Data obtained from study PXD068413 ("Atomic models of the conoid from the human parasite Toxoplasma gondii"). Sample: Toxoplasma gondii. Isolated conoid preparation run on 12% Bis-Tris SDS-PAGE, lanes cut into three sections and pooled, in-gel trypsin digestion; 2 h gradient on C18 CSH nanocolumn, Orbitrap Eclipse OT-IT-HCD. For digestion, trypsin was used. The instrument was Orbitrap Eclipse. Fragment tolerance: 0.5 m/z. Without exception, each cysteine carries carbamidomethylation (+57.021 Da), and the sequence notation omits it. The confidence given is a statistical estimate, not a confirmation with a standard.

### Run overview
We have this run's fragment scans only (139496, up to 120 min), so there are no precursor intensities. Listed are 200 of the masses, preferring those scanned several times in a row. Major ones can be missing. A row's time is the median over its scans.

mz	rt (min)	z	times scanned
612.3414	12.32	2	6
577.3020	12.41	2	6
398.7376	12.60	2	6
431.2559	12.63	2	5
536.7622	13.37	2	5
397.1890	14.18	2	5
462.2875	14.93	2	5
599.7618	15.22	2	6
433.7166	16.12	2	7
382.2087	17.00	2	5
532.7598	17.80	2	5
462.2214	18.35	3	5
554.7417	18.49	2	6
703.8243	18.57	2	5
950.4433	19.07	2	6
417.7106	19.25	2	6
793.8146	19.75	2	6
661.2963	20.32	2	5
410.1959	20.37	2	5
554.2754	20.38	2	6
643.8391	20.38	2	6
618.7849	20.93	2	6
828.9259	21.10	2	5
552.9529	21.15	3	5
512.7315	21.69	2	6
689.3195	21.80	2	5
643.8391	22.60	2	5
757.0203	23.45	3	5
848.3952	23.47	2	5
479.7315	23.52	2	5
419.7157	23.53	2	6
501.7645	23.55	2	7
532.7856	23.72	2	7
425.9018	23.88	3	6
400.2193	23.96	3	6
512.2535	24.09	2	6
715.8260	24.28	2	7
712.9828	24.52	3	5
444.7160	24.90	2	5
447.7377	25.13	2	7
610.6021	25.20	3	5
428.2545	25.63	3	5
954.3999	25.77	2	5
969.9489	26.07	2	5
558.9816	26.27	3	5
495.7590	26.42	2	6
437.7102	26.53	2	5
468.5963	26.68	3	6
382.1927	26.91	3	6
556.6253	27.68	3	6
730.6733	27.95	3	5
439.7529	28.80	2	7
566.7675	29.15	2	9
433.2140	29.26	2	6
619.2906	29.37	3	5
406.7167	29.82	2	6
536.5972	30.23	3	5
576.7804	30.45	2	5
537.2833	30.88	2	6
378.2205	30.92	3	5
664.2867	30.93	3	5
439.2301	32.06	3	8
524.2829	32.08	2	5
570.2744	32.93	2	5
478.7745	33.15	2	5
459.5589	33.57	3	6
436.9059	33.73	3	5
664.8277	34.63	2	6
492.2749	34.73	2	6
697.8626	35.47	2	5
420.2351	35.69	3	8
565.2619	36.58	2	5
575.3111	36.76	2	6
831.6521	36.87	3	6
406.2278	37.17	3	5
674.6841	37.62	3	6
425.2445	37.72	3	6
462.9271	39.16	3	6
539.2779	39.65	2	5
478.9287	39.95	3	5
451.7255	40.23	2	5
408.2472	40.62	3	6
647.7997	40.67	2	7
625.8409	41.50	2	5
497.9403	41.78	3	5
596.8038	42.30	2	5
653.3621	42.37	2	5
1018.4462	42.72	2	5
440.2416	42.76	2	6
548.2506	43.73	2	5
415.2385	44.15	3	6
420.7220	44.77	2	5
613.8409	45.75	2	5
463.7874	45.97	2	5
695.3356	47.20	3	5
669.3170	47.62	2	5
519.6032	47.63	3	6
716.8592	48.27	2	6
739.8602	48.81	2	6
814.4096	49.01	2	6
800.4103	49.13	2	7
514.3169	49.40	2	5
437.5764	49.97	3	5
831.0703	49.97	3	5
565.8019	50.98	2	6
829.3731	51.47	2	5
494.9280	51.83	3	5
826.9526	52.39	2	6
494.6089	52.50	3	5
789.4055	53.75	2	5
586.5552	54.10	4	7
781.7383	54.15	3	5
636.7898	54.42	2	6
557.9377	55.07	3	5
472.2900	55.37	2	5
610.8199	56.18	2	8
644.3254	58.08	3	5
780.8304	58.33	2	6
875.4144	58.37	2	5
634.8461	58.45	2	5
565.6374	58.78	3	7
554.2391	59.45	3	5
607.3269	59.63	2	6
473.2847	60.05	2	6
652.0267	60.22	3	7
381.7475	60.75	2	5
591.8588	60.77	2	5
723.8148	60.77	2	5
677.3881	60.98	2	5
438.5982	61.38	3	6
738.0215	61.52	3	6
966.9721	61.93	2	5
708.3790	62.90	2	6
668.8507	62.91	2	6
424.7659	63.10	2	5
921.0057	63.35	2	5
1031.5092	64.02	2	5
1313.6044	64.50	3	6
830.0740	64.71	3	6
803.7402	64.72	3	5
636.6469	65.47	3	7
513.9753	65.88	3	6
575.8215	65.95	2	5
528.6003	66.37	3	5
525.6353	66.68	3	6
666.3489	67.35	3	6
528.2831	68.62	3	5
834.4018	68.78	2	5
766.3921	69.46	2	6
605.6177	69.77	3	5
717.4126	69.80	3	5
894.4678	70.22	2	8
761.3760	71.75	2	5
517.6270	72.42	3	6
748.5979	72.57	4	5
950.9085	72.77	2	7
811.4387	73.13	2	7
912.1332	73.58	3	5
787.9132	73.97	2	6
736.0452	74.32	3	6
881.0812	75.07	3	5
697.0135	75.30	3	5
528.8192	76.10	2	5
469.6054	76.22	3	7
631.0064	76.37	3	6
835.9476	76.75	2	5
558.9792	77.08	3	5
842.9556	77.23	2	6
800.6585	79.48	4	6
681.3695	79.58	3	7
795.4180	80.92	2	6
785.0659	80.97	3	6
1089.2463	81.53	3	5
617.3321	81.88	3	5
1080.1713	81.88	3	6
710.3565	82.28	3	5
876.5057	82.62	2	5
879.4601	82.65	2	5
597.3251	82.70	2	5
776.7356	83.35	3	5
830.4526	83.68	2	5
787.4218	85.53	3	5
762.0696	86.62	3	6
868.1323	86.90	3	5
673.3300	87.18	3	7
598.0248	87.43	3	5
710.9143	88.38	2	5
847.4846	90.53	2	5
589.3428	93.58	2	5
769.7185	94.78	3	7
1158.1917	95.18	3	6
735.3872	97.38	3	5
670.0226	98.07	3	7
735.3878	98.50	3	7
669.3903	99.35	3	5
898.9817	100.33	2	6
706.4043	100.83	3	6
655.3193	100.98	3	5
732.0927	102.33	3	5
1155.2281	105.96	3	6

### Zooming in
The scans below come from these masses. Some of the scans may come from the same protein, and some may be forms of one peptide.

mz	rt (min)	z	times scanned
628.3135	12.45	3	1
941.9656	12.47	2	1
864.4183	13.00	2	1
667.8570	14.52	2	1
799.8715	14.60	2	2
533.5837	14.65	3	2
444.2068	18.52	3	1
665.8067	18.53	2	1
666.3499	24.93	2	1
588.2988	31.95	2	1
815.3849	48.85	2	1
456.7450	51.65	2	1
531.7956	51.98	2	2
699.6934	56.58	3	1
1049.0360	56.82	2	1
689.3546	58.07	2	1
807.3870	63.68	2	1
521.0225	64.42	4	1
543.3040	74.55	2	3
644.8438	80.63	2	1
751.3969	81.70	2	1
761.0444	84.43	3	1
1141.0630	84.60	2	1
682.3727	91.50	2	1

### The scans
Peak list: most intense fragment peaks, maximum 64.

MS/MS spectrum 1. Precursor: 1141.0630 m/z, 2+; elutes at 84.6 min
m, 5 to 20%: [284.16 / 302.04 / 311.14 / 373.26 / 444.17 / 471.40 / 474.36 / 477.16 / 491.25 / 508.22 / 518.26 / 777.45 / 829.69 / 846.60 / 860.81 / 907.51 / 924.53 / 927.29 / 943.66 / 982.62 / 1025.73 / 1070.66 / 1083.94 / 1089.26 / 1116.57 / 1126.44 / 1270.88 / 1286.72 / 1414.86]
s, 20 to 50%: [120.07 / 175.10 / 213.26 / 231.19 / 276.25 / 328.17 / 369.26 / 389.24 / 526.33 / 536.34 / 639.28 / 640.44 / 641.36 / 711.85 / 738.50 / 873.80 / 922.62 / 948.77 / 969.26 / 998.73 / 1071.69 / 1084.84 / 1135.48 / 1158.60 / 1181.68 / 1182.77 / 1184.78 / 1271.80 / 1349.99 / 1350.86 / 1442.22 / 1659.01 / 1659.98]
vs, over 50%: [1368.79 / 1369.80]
Matched peaks:
y2 +EK 276.25
y3 +L 389.24
y4 +H 526.33
y5 +I 639.28
y6 +V 738.50
y8 +AD 924.53
y9 +F 1071.69
y10 +S 1158.60
y11 +Q 1286.72
y12 +Q 1414.86
y14 +PF 1659.01
y15++ +S 873.80
b5 536.34
y8-NH3 907.51
b2-H2O 231.19
b5-H2O 518.26
a5 or y4-H2O 508.22
y14 M+1 1659.98
Top candidate: FTEASSPFQQSFADVIHLEK (prob. 0.99)
Protein: Uncharacterized protein (TGME49_289990, S8G8D8)

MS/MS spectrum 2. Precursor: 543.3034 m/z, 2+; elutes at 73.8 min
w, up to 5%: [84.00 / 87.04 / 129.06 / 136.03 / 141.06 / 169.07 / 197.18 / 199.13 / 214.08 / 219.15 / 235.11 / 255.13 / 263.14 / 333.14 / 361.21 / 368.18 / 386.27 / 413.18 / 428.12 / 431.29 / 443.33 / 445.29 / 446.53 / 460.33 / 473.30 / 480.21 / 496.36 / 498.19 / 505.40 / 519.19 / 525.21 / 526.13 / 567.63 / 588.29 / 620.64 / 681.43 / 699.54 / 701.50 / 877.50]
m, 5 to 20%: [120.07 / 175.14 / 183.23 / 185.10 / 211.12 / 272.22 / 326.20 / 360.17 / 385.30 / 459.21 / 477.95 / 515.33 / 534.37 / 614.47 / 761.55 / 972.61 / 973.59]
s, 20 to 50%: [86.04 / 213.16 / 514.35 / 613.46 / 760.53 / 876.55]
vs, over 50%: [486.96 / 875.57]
Matched peaks:
y1 +R 175.14
y2 +P 272.22
y3 +L 385.30
y4 +E 514.35
y5 +V 613.46
y6 +F 760.53
y7 +D 875.57
y8 +P 972.61
y8++ 486.96
b2 +LP 211.12
b3 +D 326.20
b4 +F 473.30
b6 +VE 701.50
y2-NH3 255.13
y3-NH3 368.18
y4-H2O 496.36
a2 183.23
a4 445.29
precursor-H2O++ 534.37
Imm-F 120.07
y3 M+1 386.27
y4 M+1 515.33
y5 M+1 614.47
y6 M+1 761.55
y7 M+1 876.55
y8 M+1 973.59
Top candidate: LPDFVELPR (prob. 0.99)
Protein: Uncharacterized protein (TGME49_289990, S8G8D8)

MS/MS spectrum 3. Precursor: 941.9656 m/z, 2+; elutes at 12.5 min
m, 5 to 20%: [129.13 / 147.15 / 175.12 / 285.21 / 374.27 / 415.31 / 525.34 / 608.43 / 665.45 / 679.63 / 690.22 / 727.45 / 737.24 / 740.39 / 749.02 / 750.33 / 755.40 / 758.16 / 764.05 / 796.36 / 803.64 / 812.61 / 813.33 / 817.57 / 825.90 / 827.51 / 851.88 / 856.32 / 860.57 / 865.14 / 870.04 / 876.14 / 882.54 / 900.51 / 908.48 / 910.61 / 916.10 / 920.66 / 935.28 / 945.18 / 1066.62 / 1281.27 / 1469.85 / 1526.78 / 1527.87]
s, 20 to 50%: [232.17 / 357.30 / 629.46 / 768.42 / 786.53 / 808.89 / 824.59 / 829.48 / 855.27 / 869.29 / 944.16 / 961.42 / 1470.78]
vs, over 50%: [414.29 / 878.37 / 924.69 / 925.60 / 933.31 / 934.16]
Matched peaks:
y1 +K 147.15
y3 +PL 357.30
y6 +SQG 629.46
y8 +ST 817.57
b2 +RK 285.21
b5 +EGH 608.43
b9 1066.62
b14 1526.78
b14++ 764.05
b15++ +P 812.61
b16++ +L 869.29
y5-NH3 525.34
b8-NH3 920.66
a1 or y1-H2O 129.13
y4 or b3 414.29
y14 or b13 1469.85
precursor-H2O++ 933.31
b14 M+1 1527.87
Top candidate: RKEGHAEEESTSQGPLK (prob. 0.99)
Protein: Uncharacterized protein (TGME49_289990, S8G8D8)

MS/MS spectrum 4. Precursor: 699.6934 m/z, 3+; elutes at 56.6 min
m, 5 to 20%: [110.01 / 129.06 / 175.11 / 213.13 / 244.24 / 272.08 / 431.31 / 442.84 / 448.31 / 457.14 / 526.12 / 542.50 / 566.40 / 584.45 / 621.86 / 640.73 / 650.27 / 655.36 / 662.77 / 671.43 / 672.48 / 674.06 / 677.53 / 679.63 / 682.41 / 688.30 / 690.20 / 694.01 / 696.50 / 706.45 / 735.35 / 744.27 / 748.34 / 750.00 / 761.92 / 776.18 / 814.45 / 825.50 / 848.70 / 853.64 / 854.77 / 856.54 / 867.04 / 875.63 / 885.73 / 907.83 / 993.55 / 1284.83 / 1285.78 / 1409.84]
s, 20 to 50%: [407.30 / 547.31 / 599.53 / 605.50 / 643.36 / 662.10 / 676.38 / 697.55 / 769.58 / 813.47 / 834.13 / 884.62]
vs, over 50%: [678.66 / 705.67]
Matched peaks:
y1 +R 175.11
y4 +GTD 448.31
y5 +V 547.31
y6 +E 676.38
y7 +H 813.47
y7++ 407.30
y8 +A 884.62
y8++ 442.84
y11++ +LSL 599.53
y13 +PD 1409.84
y13++ 705.67
y14++ +K 769.58
y15++ +E 834.13
y16++ +M[+15.9949] 907.83
b4 431.31
b6 +EK 688.30
b12 1284.83
b14++ +HE 776.18
b6-NH3 671.43
precursor-H2O+++ 694.01
Imm-H 110.01
y7 M+1 814.45
y8 M+1 885.73
b12 M+1 1285.78
Top candidate: LGLM[+15.9949]EKPDLSLAHEVGTDR (prob. 0.99)
Protein: Uncharacterized protein (TGME49_289990, S8G8D8)

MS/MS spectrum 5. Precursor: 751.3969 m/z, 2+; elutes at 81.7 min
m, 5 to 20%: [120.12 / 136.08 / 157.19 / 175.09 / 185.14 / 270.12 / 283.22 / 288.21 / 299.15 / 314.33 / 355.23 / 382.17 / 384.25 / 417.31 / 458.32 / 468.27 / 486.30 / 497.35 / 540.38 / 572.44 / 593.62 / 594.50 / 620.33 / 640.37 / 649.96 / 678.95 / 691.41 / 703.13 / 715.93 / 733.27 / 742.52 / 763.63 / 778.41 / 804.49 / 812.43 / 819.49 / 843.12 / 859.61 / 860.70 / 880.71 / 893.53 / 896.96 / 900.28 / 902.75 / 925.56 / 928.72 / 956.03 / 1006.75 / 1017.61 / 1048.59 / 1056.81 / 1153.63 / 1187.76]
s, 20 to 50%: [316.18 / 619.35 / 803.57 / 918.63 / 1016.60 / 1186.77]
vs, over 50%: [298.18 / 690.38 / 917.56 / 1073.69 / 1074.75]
Matched peaks:
y3 +ELR 417.31
y5 +SD 619.35
y6 +A 690.38
y7 +I 803.57
y8 +N 917.56
y9 +V 1016.60
y10 +G 1073.69
y11 +L 1186.77
b3 +DSI 316.18
b5 +LG 486.30
b8 +VNI 812.43
y1-H2O 157.19
b2-H2O 185.14
b3-H2O 298.18
b5-H2O 468.27
a5 458.32
a2 or y1 175.09
y2 or a3 288.21
precursor-H2O++ 742.52
y5 M+1 620.33
y6 M+1 691.41
y7 M+1 804.49
y8 M+1 918.63
y9 M+1 1017.61
y10 M+1 1074.75
y11 M+1 1187.76
Top candidate: DSILGVNIASDELR (prob. 0.99)
Protein: Uncharacterized protein (TGME49_289990, S8G8D8)

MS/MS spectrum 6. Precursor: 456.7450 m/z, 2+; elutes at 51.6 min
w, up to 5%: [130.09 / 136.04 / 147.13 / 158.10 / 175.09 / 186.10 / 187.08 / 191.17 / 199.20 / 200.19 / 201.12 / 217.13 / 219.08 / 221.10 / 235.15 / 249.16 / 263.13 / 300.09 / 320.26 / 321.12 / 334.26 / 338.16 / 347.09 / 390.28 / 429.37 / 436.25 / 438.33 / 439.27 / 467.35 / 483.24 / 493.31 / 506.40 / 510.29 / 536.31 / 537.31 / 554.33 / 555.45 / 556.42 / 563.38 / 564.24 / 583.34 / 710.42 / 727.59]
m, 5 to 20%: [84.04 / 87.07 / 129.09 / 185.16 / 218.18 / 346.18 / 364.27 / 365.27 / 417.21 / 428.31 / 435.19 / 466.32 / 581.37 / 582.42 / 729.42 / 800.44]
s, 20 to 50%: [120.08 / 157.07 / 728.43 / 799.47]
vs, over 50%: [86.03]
Matched peaks:
y1 +K 147.13
y2 +A 218.18
y3 +F 365.27
y4 +T 466.32
y5 +D 581.37
y6 +F 728.43
y7 +A 799.47
b2 +IA 185.16
y1-H2O 129.09
y2-H2O 200.19
y5-H2O 563.38
y5-NH3 564.24
y6-H2O 710.42
a2 157.07
Imm-F 120.08
y4 M+1 467.35
y6 M+1 729.42
y7 M+1 800.44
Top candidate: IAFDTFAK (prob. 0.99)
Protein: Uncharacterized protein (TGME49_289990, S8G8D8)

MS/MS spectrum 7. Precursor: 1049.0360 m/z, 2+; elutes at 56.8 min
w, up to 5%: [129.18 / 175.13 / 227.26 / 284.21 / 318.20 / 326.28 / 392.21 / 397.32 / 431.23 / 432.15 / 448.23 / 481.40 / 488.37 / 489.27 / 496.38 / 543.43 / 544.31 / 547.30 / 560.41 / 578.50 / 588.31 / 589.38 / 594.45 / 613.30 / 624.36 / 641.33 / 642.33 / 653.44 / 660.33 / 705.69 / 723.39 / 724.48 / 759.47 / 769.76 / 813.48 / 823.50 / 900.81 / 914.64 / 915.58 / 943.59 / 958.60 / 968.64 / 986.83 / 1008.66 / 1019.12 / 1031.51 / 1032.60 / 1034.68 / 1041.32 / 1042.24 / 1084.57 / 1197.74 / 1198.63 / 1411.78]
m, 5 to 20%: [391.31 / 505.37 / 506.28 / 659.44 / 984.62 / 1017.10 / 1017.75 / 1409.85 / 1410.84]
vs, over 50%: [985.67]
Same neutral mass as scan 4, in a different charge state and at about the same time. Shared peaks include that scan's y1, y4, y5, y7, y13 and y13++.
Matched peaks:
y1 +R 175.13
y3 +TD 391.31
y4 +G 448.23
y5 +V 547.30
y7 +HE 813.48
y10 +SLA 1084.57
y11 +L 1197.74
y13 +PD 1409.85
y13++ 705.69
b3 +LGL 284.21
b5 +M[+15.9949]E 560.41
y6-NH3 659.44
a9 985.67
y11 M+1 1198.63
y13 M+1 1410.84
Top candidate: LGLM[+15.9949]EKPDLSLAHEVGTDR (prob. 0.90)
Protein: Uncharacterized protein (TGME49_289990, S8G8D8)

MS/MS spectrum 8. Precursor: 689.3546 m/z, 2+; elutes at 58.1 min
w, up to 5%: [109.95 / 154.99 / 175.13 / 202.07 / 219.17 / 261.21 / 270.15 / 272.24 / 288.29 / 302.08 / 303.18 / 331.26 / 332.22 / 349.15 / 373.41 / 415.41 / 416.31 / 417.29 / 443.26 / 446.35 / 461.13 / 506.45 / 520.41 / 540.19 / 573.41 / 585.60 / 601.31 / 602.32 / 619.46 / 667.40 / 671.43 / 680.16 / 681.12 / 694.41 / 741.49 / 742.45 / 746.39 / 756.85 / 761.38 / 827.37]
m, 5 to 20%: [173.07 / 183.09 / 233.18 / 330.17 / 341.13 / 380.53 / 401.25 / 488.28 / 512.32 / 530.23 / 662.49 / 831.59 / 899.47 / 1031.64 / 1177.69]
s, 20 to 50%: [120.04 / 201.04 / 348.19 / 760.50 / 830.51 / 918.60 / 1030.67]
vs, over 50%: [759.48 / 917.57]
Matched peaks:
y1 +R 175.13
y4 +SLA 446.35
y6 +SE 662.49
y7 +P 759.48
y7++ 380.53
y8 +A 830.51
y9 +S 917.57
y10 +L 1030.67
y11 +F 1177.69
b2 +EA 201.04
b3 +F 348.19
b6 +LSA 619.46
y7-H2O 741.49
y9-H2O 899.47
b2-H2O 183.09
b3-H2O 330.17
b4-H2O 443.26
b5-H2O 530.23
b6-H2O 601.31
a2 173.07
a5 520.41
Imm-F 120.04
y7 M+1 760.50
y8 M+1 831.59
y9 M+1 918.60
y10 M+1 1031.64
Top candidate: EAFLSAPSESLAR (prob. 0.99)
Protein: Uncharacterized protein (TGME49_289990, S8G8D8)

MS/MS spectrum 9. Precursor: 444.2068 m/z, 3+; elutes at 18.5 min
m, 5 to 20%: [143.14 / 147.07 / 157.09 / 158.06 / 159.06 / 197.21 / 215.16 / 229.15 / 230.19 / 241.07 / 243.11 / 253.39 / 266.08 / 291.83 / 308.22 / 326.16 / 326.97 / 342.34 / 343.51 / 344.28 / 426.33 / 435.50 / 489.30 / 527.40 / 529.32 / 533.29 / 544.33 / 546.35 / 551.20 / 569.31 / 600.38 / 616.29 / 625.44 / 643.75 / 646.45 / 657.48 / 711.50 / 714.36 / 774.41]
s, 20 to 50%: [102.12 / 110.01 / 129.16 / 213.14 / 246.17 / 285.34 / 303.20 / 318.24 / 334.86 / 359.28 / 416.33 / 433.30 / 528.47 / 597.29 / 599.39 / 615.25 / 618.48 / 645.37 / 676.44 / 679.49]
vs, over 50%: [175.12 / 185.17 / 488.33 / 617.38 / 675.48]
Matched peaks:
y1 +R 175.12
y2 +A 246.17
y3 +L 359.28
y4 +E 488.33
y5 +E 617.38
y9++ 533.29
b2 +AG 129.16
b3 +H 266.08
b6 +M[+15.9949]DS 615.25
b6++ 308.22
b7 +V 714.36
y2-NH3 229.15
y5-H2O 599.39
b6-H2O 597.29
y4 M+1 489.30
y5 M+1 618.48
Top candidate: AGHM[+15.9949]DSVEELAR (prob. 0.99)
Protein: Uncharacterized protein (TGME49_289990, S8G8D8)

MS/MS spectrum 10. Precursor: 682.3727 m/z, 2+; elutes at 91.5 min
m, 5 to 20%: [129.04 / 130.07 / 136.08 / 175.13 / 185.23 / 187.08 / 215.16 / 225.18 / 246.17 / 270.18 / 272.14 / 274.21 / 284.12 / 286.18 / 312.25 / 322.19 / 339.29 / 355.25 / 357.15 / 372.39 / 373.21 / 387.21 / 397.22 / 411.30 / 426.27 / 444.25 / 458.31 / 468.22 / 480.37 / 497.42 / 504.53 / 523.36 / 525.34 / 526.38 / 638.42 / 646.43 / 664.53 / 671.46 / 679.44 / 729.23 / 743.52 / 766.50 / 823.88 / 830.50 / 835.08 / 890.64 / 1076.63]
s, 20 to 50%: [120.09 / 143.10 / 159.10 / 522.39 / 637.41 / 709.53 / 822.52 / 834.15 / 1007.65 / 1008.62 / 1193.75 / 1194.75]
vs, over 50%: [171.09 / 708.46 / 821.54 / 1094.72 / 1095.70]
Matched peaks:
y1 +R 175.13
y2 +F 322.19
y4 +TV 522.39
y5 +D 637.41
y6 +A 708.46
y7 +I 821.54
y7++ 411.30
y8 +W 1007.65
y8++ 504.53
y9 +S 1094.72
y10 +V 1193.75
b2 +AV 171.09
b3 +V 270.18
b4 +S 357.15
y9-H2O 1076.63
b4-H2O 339.29
b5-H2O 525.34
a2 143.10
Imm-F 120.09
Imm-W 159.10
y4 M+1 523.36
y6 M+1 709.53
y7 M+1 822.52
y8 M+1 1008.62
y9 M+1 1095.70
y10 M+1 1194.75
Top candidate: AVVSWIADTVFR (prob. 0.99)
Protein: Uncharacterized protein (TGME49_289990, S8G8D8)

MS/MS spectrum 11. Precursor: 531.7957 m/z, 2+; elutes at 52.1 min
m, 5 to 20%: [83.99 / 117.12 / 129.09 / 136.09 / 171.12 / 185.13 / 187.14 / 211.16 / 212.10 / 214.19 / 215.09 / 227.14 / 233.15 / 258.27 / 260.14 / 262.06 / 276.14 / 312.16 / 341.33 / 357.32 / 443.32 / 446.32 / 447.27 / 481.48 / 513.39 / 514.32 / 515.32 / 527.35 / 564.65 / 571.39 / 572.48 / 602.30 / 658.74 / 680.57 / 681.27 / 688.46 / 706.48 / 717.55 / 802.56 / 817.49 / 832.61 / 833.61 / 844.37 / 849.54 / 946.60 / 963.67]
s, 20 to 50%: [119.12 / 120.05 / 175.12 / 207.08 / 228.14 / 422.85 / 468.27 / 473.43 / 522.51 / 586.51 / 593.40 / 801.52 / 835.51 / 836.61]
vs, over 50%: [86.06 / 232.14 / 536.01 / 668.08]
Matched peaks:
y2 +EK 276.14
y4 +GL 446.32
y5 +F 593.40
y6 +I 706.48
y7 +E 835.51
y8 +Q 963.67
b2 +VQ 228.14
b3 +E 357.32
y1-H2O 129.09
y2-H2O 258.27
y6-H2O 688.46
y7-H2O 817.49
b2-NH3 211.16
precursor-H2O++ 522.51
Imm-L/I 86.06
Imm-F 120.05
y7 M+1 836.61
Top candidate: VQEIFGLEK (prob. 0.99)
Protein: Uncharacterized protein (TGME49_289990, S8G8D8)

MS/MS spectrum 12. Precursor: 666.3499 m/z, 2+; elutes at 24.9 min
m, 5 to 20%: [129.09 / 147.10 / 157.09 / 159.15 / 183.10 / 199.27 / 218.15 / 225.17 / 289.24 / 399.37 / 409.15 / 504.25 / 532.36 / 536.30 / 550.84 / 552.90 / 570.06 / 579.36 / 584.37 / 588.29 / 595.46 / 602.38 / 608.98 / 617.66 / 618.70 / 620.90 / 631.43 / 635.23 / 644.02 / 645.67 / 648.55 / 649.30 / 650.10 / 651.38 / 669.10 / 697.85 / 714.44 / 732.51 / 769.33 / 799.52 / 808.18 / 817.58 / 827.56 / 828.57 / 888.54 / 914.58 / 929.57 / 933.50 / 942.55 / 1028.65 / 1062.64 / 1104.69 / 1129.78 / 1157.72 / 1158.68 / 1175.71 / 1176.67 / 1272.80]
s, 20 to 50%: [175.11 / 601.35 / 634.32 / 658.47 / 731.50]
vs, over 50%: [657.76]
Matched peaks:
y1 +R 175.11
y6 731.50
y8 +SD 933.50
y9 +E 1062.64
y10 +I 1175.71
y10++ 588.29
b3 +RIE 399.37
b5 +SD 601.35
b6 +L 714.44
b7 +I 827.56
b8 +S 914.58
b9 +N 1028.65
b10 +E 1157.72
b5-NH3 584.37
a1 129.09
a7 799.52
precursor-H2O++ 657.76
b5 M+1 602.38
y6 M+1 732.51
y10 M+1 1176.67
Top candidate: RIESDLISNER (prob. 0.99)
Protein: Uncharacterized protein (TGME49_289990, S8G8D8)

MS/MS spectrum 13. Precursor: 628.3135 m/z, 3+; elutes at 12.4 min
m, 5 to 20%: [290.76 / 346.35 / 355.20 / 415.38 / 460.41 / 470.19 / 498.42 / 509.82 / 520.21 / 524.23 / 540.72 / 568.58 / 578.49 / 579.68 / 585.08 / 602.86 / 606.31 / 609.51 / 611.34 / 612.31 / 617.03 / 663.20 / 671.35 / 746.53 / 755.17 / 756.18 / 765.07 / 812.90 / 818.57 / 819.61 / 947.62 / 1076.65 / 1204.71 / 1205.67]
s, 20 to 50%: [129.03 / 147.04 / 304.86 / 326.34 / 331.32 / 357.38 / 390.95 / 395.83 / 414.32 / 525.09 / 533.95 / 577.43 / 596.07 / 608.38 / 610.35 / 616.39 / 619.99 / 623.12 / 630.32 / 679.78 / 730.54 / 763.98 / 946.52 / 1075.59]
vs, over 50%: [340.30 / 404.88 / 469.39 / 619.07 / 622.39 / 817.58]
Same neutral mass as scan 3, at another charge and at about the same time. Recurring here: scan 3's b5, b14++, y1, y3 and y8.
Matched peaks:
y1 +K 147.04
y3 +PL 357.38
y7 730.54
y8 +S 817.58
y9 +E 946.52
y10 +E 1075.59
y11 +E 1204.71
y11++ 602.86
b5 608.38
b5++ 304.86
b7++ +AE 404.88
b8++ +E 469.39
b10++ +ES 577.43
b12++ +TS 671.35
b14++ +QG 763.98
b8-H2O++ 460.41
b11-H2O++ 619.07
a1 or y1-H2O 129.03
b6++ or y3-NH3 340.30
y4 or b3 414.32
b9++ or y15+++ 533.95
precursor-H2O+++ 622.39
b5 M+1 609.51
y8 M+1 818.57
y9 M+1 947.62
y10 M+1 1076.65
y11 M+1 1205.67
Top candidate: RKEGHAEEESTSQGPLK (prob. 0.99)
Protein: Uncharacterized protein (TGME49_289990, S8G8D8)

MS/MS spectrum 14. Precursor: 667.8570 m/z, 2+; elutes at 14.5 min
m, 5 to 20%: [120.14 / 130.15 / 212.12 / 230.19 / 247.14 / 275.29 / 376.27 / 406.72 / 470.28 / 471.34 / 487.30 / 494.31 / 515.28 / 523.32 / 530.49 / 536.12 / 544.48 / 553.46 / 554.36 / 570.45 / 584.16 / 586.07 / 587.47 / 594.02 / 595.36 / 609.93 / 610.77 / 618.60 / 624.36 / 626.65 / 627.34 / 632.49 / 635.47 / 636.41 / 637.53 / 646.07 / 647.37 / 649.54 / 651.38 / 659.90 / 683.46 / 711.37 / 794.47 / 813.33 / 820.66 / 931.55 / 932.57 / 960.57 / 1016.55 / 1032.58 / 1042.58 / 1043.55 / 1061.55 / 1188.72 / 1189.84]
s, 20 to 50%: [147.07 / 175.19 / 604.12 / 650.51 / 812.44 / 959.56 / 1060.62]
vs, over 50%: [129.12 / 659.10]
Matched peaks:
y1 +K 147.07
y2 +K 275.29
y3 +T 376.27
y4 +F 523.32
y5 +T 624.36
y7 +PV 820.66
b4 515.28
b6 +PV 711.37
b7 +T 812.44
b7++ 406.72
b8 +F 959.56
b9 +T 1060.62
b10 +K 1188.72
y1-H2O 129.12
b5-NH3 595.36
b7-H2O 794.47
b9-H2O 1042.58
a4 487.30
a6 683.46
a9 1032.58
y8-H2O or a8 931.55
precursor-H2O++ 659.10
Imm-F 120.14
b7 M+1 813.33
b8 M+1 960.57
b9 M+1 1061.55
Top candidate: NRDEPVTFTKK (prob. 0.75) or NDREPVTFTKK (prob. 0.20)
The order of two neighbouring residues is in doubt.
Protein: Uncharacterized protein (TGME49_289990, S8G8D8), if the peptide is right

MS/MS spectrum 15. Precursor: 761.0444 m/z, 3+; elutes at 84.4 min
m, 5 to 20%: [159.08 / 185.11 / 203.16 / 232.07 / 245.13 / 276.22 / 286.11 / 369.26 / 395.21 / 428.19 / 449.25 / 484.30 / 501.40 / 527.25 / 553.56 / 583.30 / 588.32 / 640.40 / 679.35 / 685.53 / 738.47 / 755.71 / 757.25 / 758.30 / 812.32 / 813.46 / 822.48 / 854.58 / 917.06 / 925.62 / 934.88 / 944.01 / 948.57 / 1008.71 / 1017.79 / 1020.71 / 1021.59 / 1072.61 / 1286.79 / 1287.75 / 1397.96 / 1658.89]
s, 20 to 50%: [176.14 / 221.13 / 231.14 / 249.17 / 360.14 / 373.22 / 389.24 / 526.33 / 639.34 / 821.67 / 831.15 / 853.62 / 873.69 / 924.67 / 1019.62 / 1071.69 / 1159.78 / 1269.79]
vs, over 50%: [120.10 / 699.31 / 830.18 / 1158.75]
The same neutral mass as scan 1, at another charge and at about the same time. Shared peaks include scan 1's y5, y6, y8, y9, y10, y11, y14 and y15++.
Matched peaks:
y2 +EK 276.22
y3 +L 389.24
y4 +H 526.33
y5 +I 639.34
y6 +V 738.47
y7 +D 853.62
y8 +A 924.67
y9 +F 1071.69
y10 +S 1158.75
y11 +Q 1286.79
y14 +PFQ 1658.89
y14++ 830.18
y15++ +S 873.69
y16++ +S 917.06
b2 +FT 249.17
b4 +EA 449.25
b12++ 679.35
y11-NH3 1269.79
b2-H2O 231.14
b10-H2O++ 553.56
a2 221.13
b15++ or y14-NH3++ 821.67
Imm-F 120.10
y4 M+1 527.25
y5 M+1 640.40
y8 M+1 925.62
y9 M+1 1072.61
y10 M+1 1159.78
y11 M+1 1287.75
Top candidate: FTEASSPFQQSFADVIHLEK (prob. 0.99)
Protein: Uncharacterized protein (TGME49_289990, S8G8D8)

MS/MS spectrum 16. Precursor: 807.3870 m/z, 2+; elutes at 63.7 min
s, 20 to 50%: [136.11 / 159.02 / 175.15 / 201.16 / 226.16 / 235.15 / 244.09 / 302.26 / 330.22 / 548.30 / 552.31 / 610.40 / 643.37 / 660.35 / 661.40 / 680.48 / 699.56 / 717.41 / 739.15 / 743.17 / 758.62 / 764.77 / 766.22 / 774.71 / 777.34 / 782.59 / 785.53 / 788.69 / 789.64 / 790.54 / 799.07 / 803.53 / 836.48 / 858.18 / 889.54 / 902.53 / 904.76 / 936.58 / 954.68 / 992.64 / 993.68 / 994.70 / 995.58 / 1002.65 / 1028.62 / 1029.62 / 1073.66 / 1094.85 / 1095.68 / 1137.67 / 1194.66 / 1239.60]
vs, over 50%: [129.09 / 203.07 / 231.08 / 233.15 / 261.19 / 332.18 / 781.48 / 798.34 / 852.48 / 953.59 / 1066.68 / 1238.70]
Matched peaks:
y1 +R 175.15
y4 +MM[+15.9949]V 552.31
y5 +Q 680.48
y6 +T 781.48
y7 +A 852.48
y8 +T 953.59
y9 +L 1066.68
y10 +A 1137.67
y12++ +PY 699.56
b5 548.30
b6 +L 661.40
y8-NH3 936.58
b6-H2O 643.37
precursor-H2O++ 798.34
Imm-Y 136.11
y6 M+1 782.59
y8 M+1 954.68
Top candidate: DTPYALTATQMM[+15.9949]VR (prob. 0.50) or DTPYALTATQM[+15.9949]MVR (prob. 0.45)
The doubt is over which residue is modified.
Protein: Uncharacterized protein (TGME49_289990, S8G8D8)

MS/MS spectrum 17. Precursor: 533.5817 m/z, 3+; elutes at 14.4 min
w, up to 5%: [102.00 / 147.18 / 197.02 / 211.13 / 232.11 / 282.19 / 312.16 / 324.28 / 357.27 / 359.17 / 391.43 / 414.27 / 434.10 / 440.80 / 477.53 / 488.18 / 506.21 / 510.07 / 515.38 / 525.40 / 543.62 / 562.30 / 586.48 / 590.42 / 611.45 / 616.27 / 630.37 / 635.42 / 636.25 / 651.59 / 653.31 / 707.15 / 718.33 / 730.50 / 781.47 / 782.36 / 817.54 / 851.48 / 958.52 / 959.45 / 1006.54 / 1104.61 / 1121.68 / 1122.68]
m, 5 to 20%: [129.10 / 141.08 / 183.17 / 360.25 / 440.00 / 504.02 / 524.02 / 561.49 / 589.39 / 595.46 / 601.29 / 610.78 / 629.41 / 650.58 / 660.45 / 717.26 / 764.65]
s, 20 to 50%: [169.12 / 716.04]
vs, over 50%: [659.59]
Compared with scan 3, the neutral mass is about 284.19 Da lighter. Recurring here: scan 3's y1, y3, y6 and y8. Moved by the same mass: that scan's b9 to 782.36 (b7 here).
Matched peaks:
y1 +K 147.18
y3 +PL 357.27
y4 +G 414.27
y6 +SQ 629.41
y7 +T 730.50
y8 +S 817.54
b6 653.31
b7 +E 782.36
y1-H2O 129.10
y5-NH3 525.40
y6-H2O 611.45
b2-H2O 169.12
b5-H2O 506.21
a1 102.00
y6 M+1 630.37
Top candidate: EGHAEEESTSQGPLK (prob. 0.99)
Protein: Uncharacterized protein (TGME49_289990, S8G8D8)

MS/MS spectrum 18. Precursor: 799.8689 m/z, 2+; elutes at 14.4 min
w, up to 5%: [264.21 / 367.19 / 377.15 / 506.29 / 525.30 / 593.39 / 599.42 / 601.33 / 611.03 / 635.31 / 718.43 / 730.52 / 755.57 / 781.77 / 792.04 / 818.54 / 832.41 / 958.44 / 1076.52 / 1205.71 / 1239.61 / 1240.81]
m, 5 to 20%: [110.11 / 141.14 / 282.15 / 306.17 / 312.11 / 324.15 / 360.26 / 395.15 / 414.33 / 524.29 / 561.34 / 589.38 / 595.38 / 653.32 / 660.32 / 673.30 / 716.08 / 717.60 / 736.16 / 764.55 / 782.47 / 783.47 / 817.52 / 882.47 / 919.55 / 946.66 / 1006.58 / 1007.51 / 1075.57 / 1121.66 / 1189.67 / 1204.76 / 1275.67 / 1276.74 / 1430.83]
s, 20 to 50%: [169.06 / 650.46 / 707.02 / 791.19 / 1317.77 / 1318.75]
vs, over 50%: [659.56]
The same neutral mass as scan 17, at another charge and at about the same time. Shared peaks include scan 17's b6, b7, y4, y7 and y8.
Matched peaks:
y4 414.33
y7 +TSQ 730.52
y8 +S 817.52
y9 +E 946.66
y10 +E 1075.57
y11 +E 1204.76
y12 +A 1275.67
y13++ +H 707.02
b3 +EGH 324.15
b4 +A 395.15
b5 +E 524.29
b6 +E 653.32
b7 +E 782.47
b2-H2O 169.06
b3-H2O 306.17
b4-H2O 377.15
b5-H2O 506.29
b6-H2O 635.31
a4 367.19
precursor-H2O++ 791.19
Imm-H 110.11
b7 M+1 783.47
y8 M+1 818.54
y10 M+1 1076.52
y11 M+1 1205.71
y12 M+1 1276.74
Top candidate: EGHAEEESTSQGPLK (prob. 0.99)
Protein: Uncharacterized protein (TGME49_289990, S8G8D8)

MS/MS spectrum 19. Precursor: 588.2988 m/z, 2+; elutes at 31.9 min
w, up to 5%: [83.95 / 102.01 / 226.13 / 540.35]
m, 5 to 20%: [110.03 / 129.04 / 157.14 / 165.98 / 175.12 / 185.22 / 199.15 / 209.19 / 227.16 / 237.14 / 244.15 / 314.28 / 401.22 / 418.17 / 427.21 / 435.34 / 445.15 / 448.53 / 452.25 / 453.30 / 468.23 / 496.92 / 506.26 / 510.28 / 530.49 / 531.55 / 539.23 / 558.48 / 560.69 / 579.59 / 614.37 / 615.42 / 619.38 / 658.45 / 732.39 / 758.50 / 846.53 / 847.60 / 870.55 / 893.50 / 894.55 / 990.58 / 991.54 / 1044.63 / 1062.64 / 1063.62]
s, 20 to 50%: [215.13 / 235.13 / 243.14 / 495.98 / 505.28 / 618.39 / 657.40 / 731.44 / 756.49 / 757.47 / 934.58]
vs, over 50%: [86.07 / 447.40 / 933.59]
Relative to scan 12, the neutral mass is about 156.10 Da lighter. Shared peaks include that scan's y1, y6, y8 and y9. Moved by the same mass: scan 12's b3 to 243.14 (b2 here), b5 to 445.15 (b4 here).
Matched peaks:
y1 +R 175.12
y3 +NE 418.17
y4 +S 505.28
y5 +I 618.39
y6 +L 731.44
y7 +D 846.53
y8 +S 933.59
y9 +E 1062.64
b2 +IE 243.14
b4 +SD 445.15
y1-H2O 157.14
y3-NH3 401.22
y9-H2O 1044.63
b2-NH3 226.13
b4-H2O 427.21
a2 215.13
y4 M+1 506.26
y5 M+1 619.38
y6 M+1 732.39
y7 M+1 847.60
y8 M+1 934.58
y9 M+1 1063.62
Top candidate: IESDLISNER (prob. 0.99)
Protein: Uncharacterized protein (TGME49_289990, S8G8D8)

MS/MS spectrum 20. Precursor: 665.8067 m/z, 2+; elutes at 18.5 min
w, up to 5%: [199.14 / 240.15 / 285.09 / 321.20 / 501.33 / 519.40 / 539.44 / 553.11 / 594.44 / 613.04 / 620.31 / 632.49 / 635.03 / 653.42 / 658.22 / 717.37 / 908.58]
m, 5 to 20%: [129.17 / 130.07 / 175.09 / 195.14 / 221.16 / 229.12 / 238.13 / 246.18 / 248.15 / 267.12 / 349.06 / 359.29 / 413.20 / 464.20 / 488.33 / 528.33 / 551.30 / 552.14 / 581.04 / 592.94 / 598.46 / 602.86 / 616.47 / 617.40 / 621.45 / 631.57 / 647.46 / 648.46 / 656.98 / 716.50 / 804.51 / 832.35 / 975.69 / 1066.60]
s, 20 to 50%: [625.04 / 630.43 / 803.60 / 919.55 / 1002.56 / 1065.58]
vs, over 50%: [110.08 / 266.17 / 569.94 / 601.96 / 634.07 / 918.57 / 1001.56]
The same neutral mass as scan 9, in a different charge state and at about the same time. The peaks in common include scan 9's b2, b3, y1, y2, y3, y4 and y5.
Matched peaks:
y1 +R 175.09
y2 +A 246.18
y3 +L 359.29
y4 +E 488.33
y5 +E 617.40
y6 +V 716.50
y7 +S 803.60
y8 +D 918.57
y9 +M[+15.9949] 1065.58
y10++ +H 601.96
y11++ +G 630.43
b2 +AG 129.17
b3 +H 266.17
b4 +M[+15.9949] 413.20
b5 +D 528.33
y2-NH3 229.12
b3-H2O 248.15
a3 238.13
precursor-H2O++ 656.98
Imm-H 110.08
y6 M+1 717.37
y7 M+1 804.51
y8 M+1 919.55
y9 M+1 1066.60
Top candidate: AGHM[+15.9949]DSVEELAR (prob. 0.99)
Protein: Uncharacterized protein (TGME49_289990, S8G8D8)

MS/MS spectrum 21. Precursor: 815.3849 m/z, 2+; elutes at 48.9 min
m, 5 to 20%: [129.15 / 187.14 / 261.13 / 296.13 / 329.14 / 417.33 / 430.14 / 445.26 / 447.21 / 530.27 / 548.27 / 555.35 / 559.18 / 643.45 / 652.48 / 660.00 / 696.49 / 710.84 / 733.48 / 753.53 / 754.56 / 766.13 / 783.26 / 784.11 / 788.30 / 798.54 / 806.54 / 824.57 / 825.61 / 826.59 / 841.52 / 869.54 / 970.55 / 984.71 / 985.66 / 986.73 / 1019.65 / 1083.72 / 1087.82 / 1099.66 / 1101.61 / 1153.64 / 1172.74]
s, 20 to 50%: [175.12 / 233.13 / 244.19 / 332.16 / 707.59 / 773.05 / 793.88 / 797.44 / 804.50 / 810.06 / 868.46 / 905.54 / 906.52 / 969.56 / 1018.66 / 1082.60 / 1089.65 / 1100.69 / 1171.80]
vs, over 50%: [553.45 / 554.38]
Matched peaks:
y1 +R 175.12
y5 696.49
y6 +T 797.44
y7 +A 868.46
y8 +T 969.56
y9 +L 1082.60
y10 +A 1153.64
y12++ +PY 707.59
b5 548.27
b3-H2O 296.13
b5-H2O 530.27
b6-H2O 643.45
precursor-H2O++ 806.54
y6 M+1 798.54
y7 M+1 869.54
y8 M+1 970.55
y9 M+1 1083.72
Top candidate: DTPYALTATQM[+15.9949]M[+15.9949]VR (prob. 0.90)
Protein: Uncharacterized protein (TGME49_289990, S8G8D8)

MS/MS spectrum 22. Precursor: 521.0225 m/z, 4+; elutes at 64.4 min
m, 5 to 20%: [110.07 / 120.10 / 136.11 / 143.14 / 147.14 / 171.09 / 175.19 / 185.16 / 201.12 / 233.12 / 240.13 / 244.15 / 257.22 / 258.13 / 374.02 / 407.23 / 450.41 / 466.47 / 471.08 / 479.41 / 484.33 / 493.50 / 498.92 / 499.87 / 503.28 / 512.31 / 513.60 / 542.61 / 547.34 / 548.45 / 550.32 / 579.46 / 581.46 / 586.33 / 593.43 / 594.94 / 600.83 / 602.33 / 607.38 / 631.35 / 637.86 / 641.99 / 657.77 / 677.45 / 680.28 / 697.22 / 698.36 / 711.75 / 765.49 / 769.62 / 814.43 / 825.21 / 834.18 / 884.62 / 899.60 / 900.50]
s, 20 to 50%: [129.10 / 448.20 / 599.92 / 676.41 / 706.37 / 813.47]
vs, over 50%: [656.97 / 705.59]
Compared with scan 7, the neutral mass is about 16.00 Da lighter. The peaks in common include that scan's y1, y4, y5, y7 and y13++.
Matched peaks:
y1 +R 175.19
y4 +GTD 448.20
y5 +V 547.34
y6 +E 676.41
y7 +H 813.47
y7++ 407.23
y12++ 656.97
y13++ +P 705.59
y15++ +EK 834.18
y16++ +M 899.60
b2 +LG 171.09
a2 143.14
y14++ or b7 769.62
y8 or b8 884.62
Imm-H 110.07
y6 M+1 677.45
y7 M+1 814.43
Top candidate: LGLMEKPDLSLAHEVGTDR (prob. 0.99)
Protein: Uncharacterized protein (TGME49_289990, S8G8D8)

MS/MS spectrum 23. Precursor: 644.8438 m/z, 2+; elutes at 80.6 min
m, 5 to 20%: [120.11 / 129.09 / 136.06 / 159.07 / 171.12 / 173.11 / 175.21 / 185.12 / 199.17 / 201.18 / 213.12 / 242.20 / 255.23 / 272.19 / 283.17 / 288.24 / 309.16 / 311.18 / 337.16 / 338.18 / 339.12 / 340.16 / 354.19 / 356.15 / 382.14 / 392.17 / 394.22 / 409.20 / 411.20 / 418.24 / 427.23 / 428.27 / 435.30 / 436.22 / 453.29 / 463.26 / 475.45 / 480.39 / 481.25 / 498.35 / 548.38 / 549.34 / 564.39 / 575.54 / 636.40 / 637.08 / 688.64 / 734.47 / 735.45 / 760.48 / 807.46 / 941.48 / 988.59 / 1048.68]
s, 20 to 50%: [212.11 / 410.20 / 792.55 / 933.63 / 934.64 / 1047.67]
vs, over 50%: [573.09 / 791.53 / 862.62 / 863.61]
Matched peaks:
y1 +R 175.21
y2 +L 288.24
y3 +F 435.30
y4 +L 548.38
y5 +W 734.47
y6 +G 791.53
y7 +A 862.62
y8 +A 933.63
y9 +N 1047.67
y10++ +P 573.09
b3 +SGP 242.20
b4 +N 356.15
b5 +A 427.23
b6 +A 498.35
y3-NH3 418.24
b4-NH3 339.12
b5-H2O 409.20
b5-NH3 410.20
b6-H2O 480.39
b6-NH3 481.25
Imm-F 120.11
Imm-W 159.07
b5-NH3 M+1 411.20
b5 M+1 428.27
y4 M+1 549.34
y5 M+1 735.45
y6 M+1 792.55
y7 M+1 863.61
y8 M+1 934.64
y9 M+1 1048.68
Top candidate: SGPNAAGWLFLR (prob. 0.99)
Protein: Uncharacterized protein (TGME49_289990, S8G8D8)

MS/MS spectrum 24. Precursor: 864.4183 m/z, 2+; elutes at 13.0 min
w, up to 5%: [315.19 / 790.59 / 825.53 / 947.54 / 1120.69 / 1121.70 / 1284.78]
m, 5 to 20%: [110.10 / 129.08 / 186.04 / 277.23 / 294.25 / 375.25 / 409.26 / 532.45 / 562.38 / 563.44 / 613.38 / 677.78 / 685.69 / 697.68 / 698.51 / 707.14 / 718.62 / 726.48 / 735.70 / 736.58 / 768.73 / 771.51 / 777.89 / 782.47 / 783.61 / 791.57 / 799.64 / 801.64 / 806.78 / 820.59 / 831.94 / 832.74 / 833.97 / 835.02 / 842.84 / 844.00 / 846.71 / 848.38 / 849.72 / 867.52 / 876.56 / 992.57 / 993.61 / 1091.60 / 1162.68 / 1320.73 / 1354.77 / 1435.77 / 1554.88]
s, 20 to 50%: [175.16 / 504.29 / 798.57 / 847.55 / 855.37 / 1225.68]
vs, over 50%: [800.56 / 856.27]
Matched peaks:
y8++ 409.26
b3 +KEG 315.19
b13++ 685.69
y1-H2O 129.08
Imm-H 110.10
Top candidate: KEGHAEEESTSQGPLK as its M+1 isotope (prob. 0.35) or ADACSGRQRPPEVER (prob. 0.25) or something else (prob. 0.40)
More than one sequence is compatible with the scan.
Protein: Uncharacterized protein (TGME49_289990, S8G8D8), if the peptide is right

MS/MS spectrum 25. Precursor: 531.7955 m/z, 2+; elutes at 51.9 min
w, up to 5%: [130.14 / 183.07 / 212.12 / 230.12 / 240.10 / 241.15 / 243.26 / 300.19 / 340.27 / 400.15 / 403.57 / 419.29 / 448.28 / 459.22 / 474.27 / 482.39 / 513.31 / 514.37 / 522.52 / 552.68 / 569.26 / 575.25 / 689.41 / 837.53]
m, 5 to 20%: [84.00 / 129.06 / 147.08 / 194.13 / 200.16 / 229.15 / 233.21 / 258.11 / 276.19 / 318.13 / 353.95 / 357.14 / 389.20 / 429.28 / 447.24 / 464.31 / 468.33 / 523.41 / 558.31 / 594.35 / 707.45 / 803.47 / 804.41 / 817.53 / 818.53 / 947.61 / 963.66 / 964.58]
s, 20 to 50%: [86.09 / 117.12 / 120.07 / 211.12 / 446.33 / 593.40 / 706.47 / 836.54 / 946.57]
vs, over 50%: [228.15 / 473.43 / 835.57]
The same precursor as scan 11 and at about the same time. Shared peaks include scan 11's b2, b3, y2, y4, y5, y6, y7 and y8.
Matched peaks:
y1 +K 147.08
y2 +E 276.19
y3 +L 389.20
y4 +G 446.33
y5 +F 593.40
y6 +I 706.47
y6++ 353.95
y7 +E 835.57
y8 +Q 963.66
y8++ 482.39
b2 +VQ 228.15
b3 +E 357.14
y1-H2O 129.06
y2-H2O 258.11
y4-NH3 429.28
y6-NH3 689.41
y7-H2O 817.53
y8-NH3 946.57
y8-H2O++ 473.43
b2-NH3 211.12
b3-NH3 340.27
a2 200.16
Imm-L/I 86.09
Imm-F 120.07
y5 M+1 594.35
y6 M+1 707.45
y7 M+1 836.54
y8-NH3 M+1 947.61
y8 M+1 964.58
Top candidate: VQEIFGLEK (prob. 0.99)
Protein: Uncharacterized protein (TGME49_289990, S8G8D8)

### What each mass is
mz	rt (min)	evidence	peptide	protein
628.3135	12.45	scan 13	RKEGHAEEESTSQGPLK	Uncharacterized protein (S8G8D8)
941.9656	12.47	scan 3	RKEGHAEEESTSQGPLK	Uncharacterized protein (S8G8D8)
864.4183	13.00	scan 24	KEGHAEEESTSQGPLK as its M+1 isotope (only a guess)	Uncharacterized protein (S8G8D8), if the peptide is right
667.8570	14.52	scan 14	NRDEPVTFTKK (uncertain)	Uncharacterized protein (S8G8D8), if the peptide is right
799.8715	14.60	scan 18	EGHAEEESTSQGPLK	Uncharacterized protein (S8G8D8)
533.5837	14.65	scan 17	EGHAEEESTSQGPLK	Uncharacterized protein (S8G8D8)
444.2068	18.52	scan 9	AGHM[+15.9949]DSVEELAR	Uncharacterized protein (S8G8D8)
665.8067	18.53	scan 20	AGHM[+15.9949]DSVEELAR	Uncharacterized protein (S8G8D8)
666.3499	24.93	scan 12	RIESDLISNER	Uncharacterized protein (S8G8D8)
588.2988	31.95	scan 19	IESDLISNER	Uncharacterized protein (S8G8D8)
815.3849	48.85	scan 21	DTPYALTATQM[+15.9949]M[+15.9949]VR	Uncharacterized protein (S8G8D8)
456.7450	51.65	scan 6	IAFDTFAK	Uncharacterized protein (S8G8D8)
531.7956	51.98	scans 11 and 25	VQEIFGLEK	Uncharacterized protein (S8G8D8)
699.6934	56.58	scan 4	LGLM[+15.9949]EKPDLSLAHEVGTDR	Uncharacterized protein (S8G8D8)
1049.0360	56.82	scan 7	LGLM[+15.9949]EKPDLSLAHEVGTDR	Uncharacterized protein (S8G8D8)
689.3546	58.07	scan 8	EAFLSAPSESLAR	Uncharacterized protein (S8G8D8)
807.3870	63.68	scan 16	DTPYALTATQMM[+15.9949]VR (site uncertain)	Uncharacterized protein (S8G8D8)
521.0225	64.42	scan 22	LGLMEKPDLSLAHEVGTDR	Uncharacterized protein (S8G8D8)
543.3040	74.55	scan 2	LPDFVELPR	Uncharacterized protein (S8G8D8)
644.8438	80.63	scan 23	SGPNAAGWLFLR	Uncharacterized protein (S8G8D8)
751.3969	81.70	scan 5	DSILGVNIASDELR	Uncharacterized protein (S8G8D8)
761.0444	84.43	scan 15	FTEASSPFQQSFADVIHLEK	Uncharacterized protein (S8G8D8)
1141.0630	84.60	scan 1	FTEASSPFQQSFADVIHLEK	Uncharacterized protein (S8G8D8)
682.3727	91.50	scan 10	AVVSWIADTVFR	Uncharacterized protein (S8G8D8)

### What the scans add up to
- Scans 1, 2, 3, 4, 5, 6, 7, 8, 9, 10, 11, 12, 13, 15, 16, 17, 18, 19, 20, 21, 22, 23 and 25: 15 peptides of Uncharacterized protein (TGME49_289990, S8G8D8). These scans cover residues 340-351, 363-371, 382-410, 435-445, 452-459, 489-544, 558-577, 595-607 and 616-627 of its 753 residues. Scans 14 and 24 may belong here too.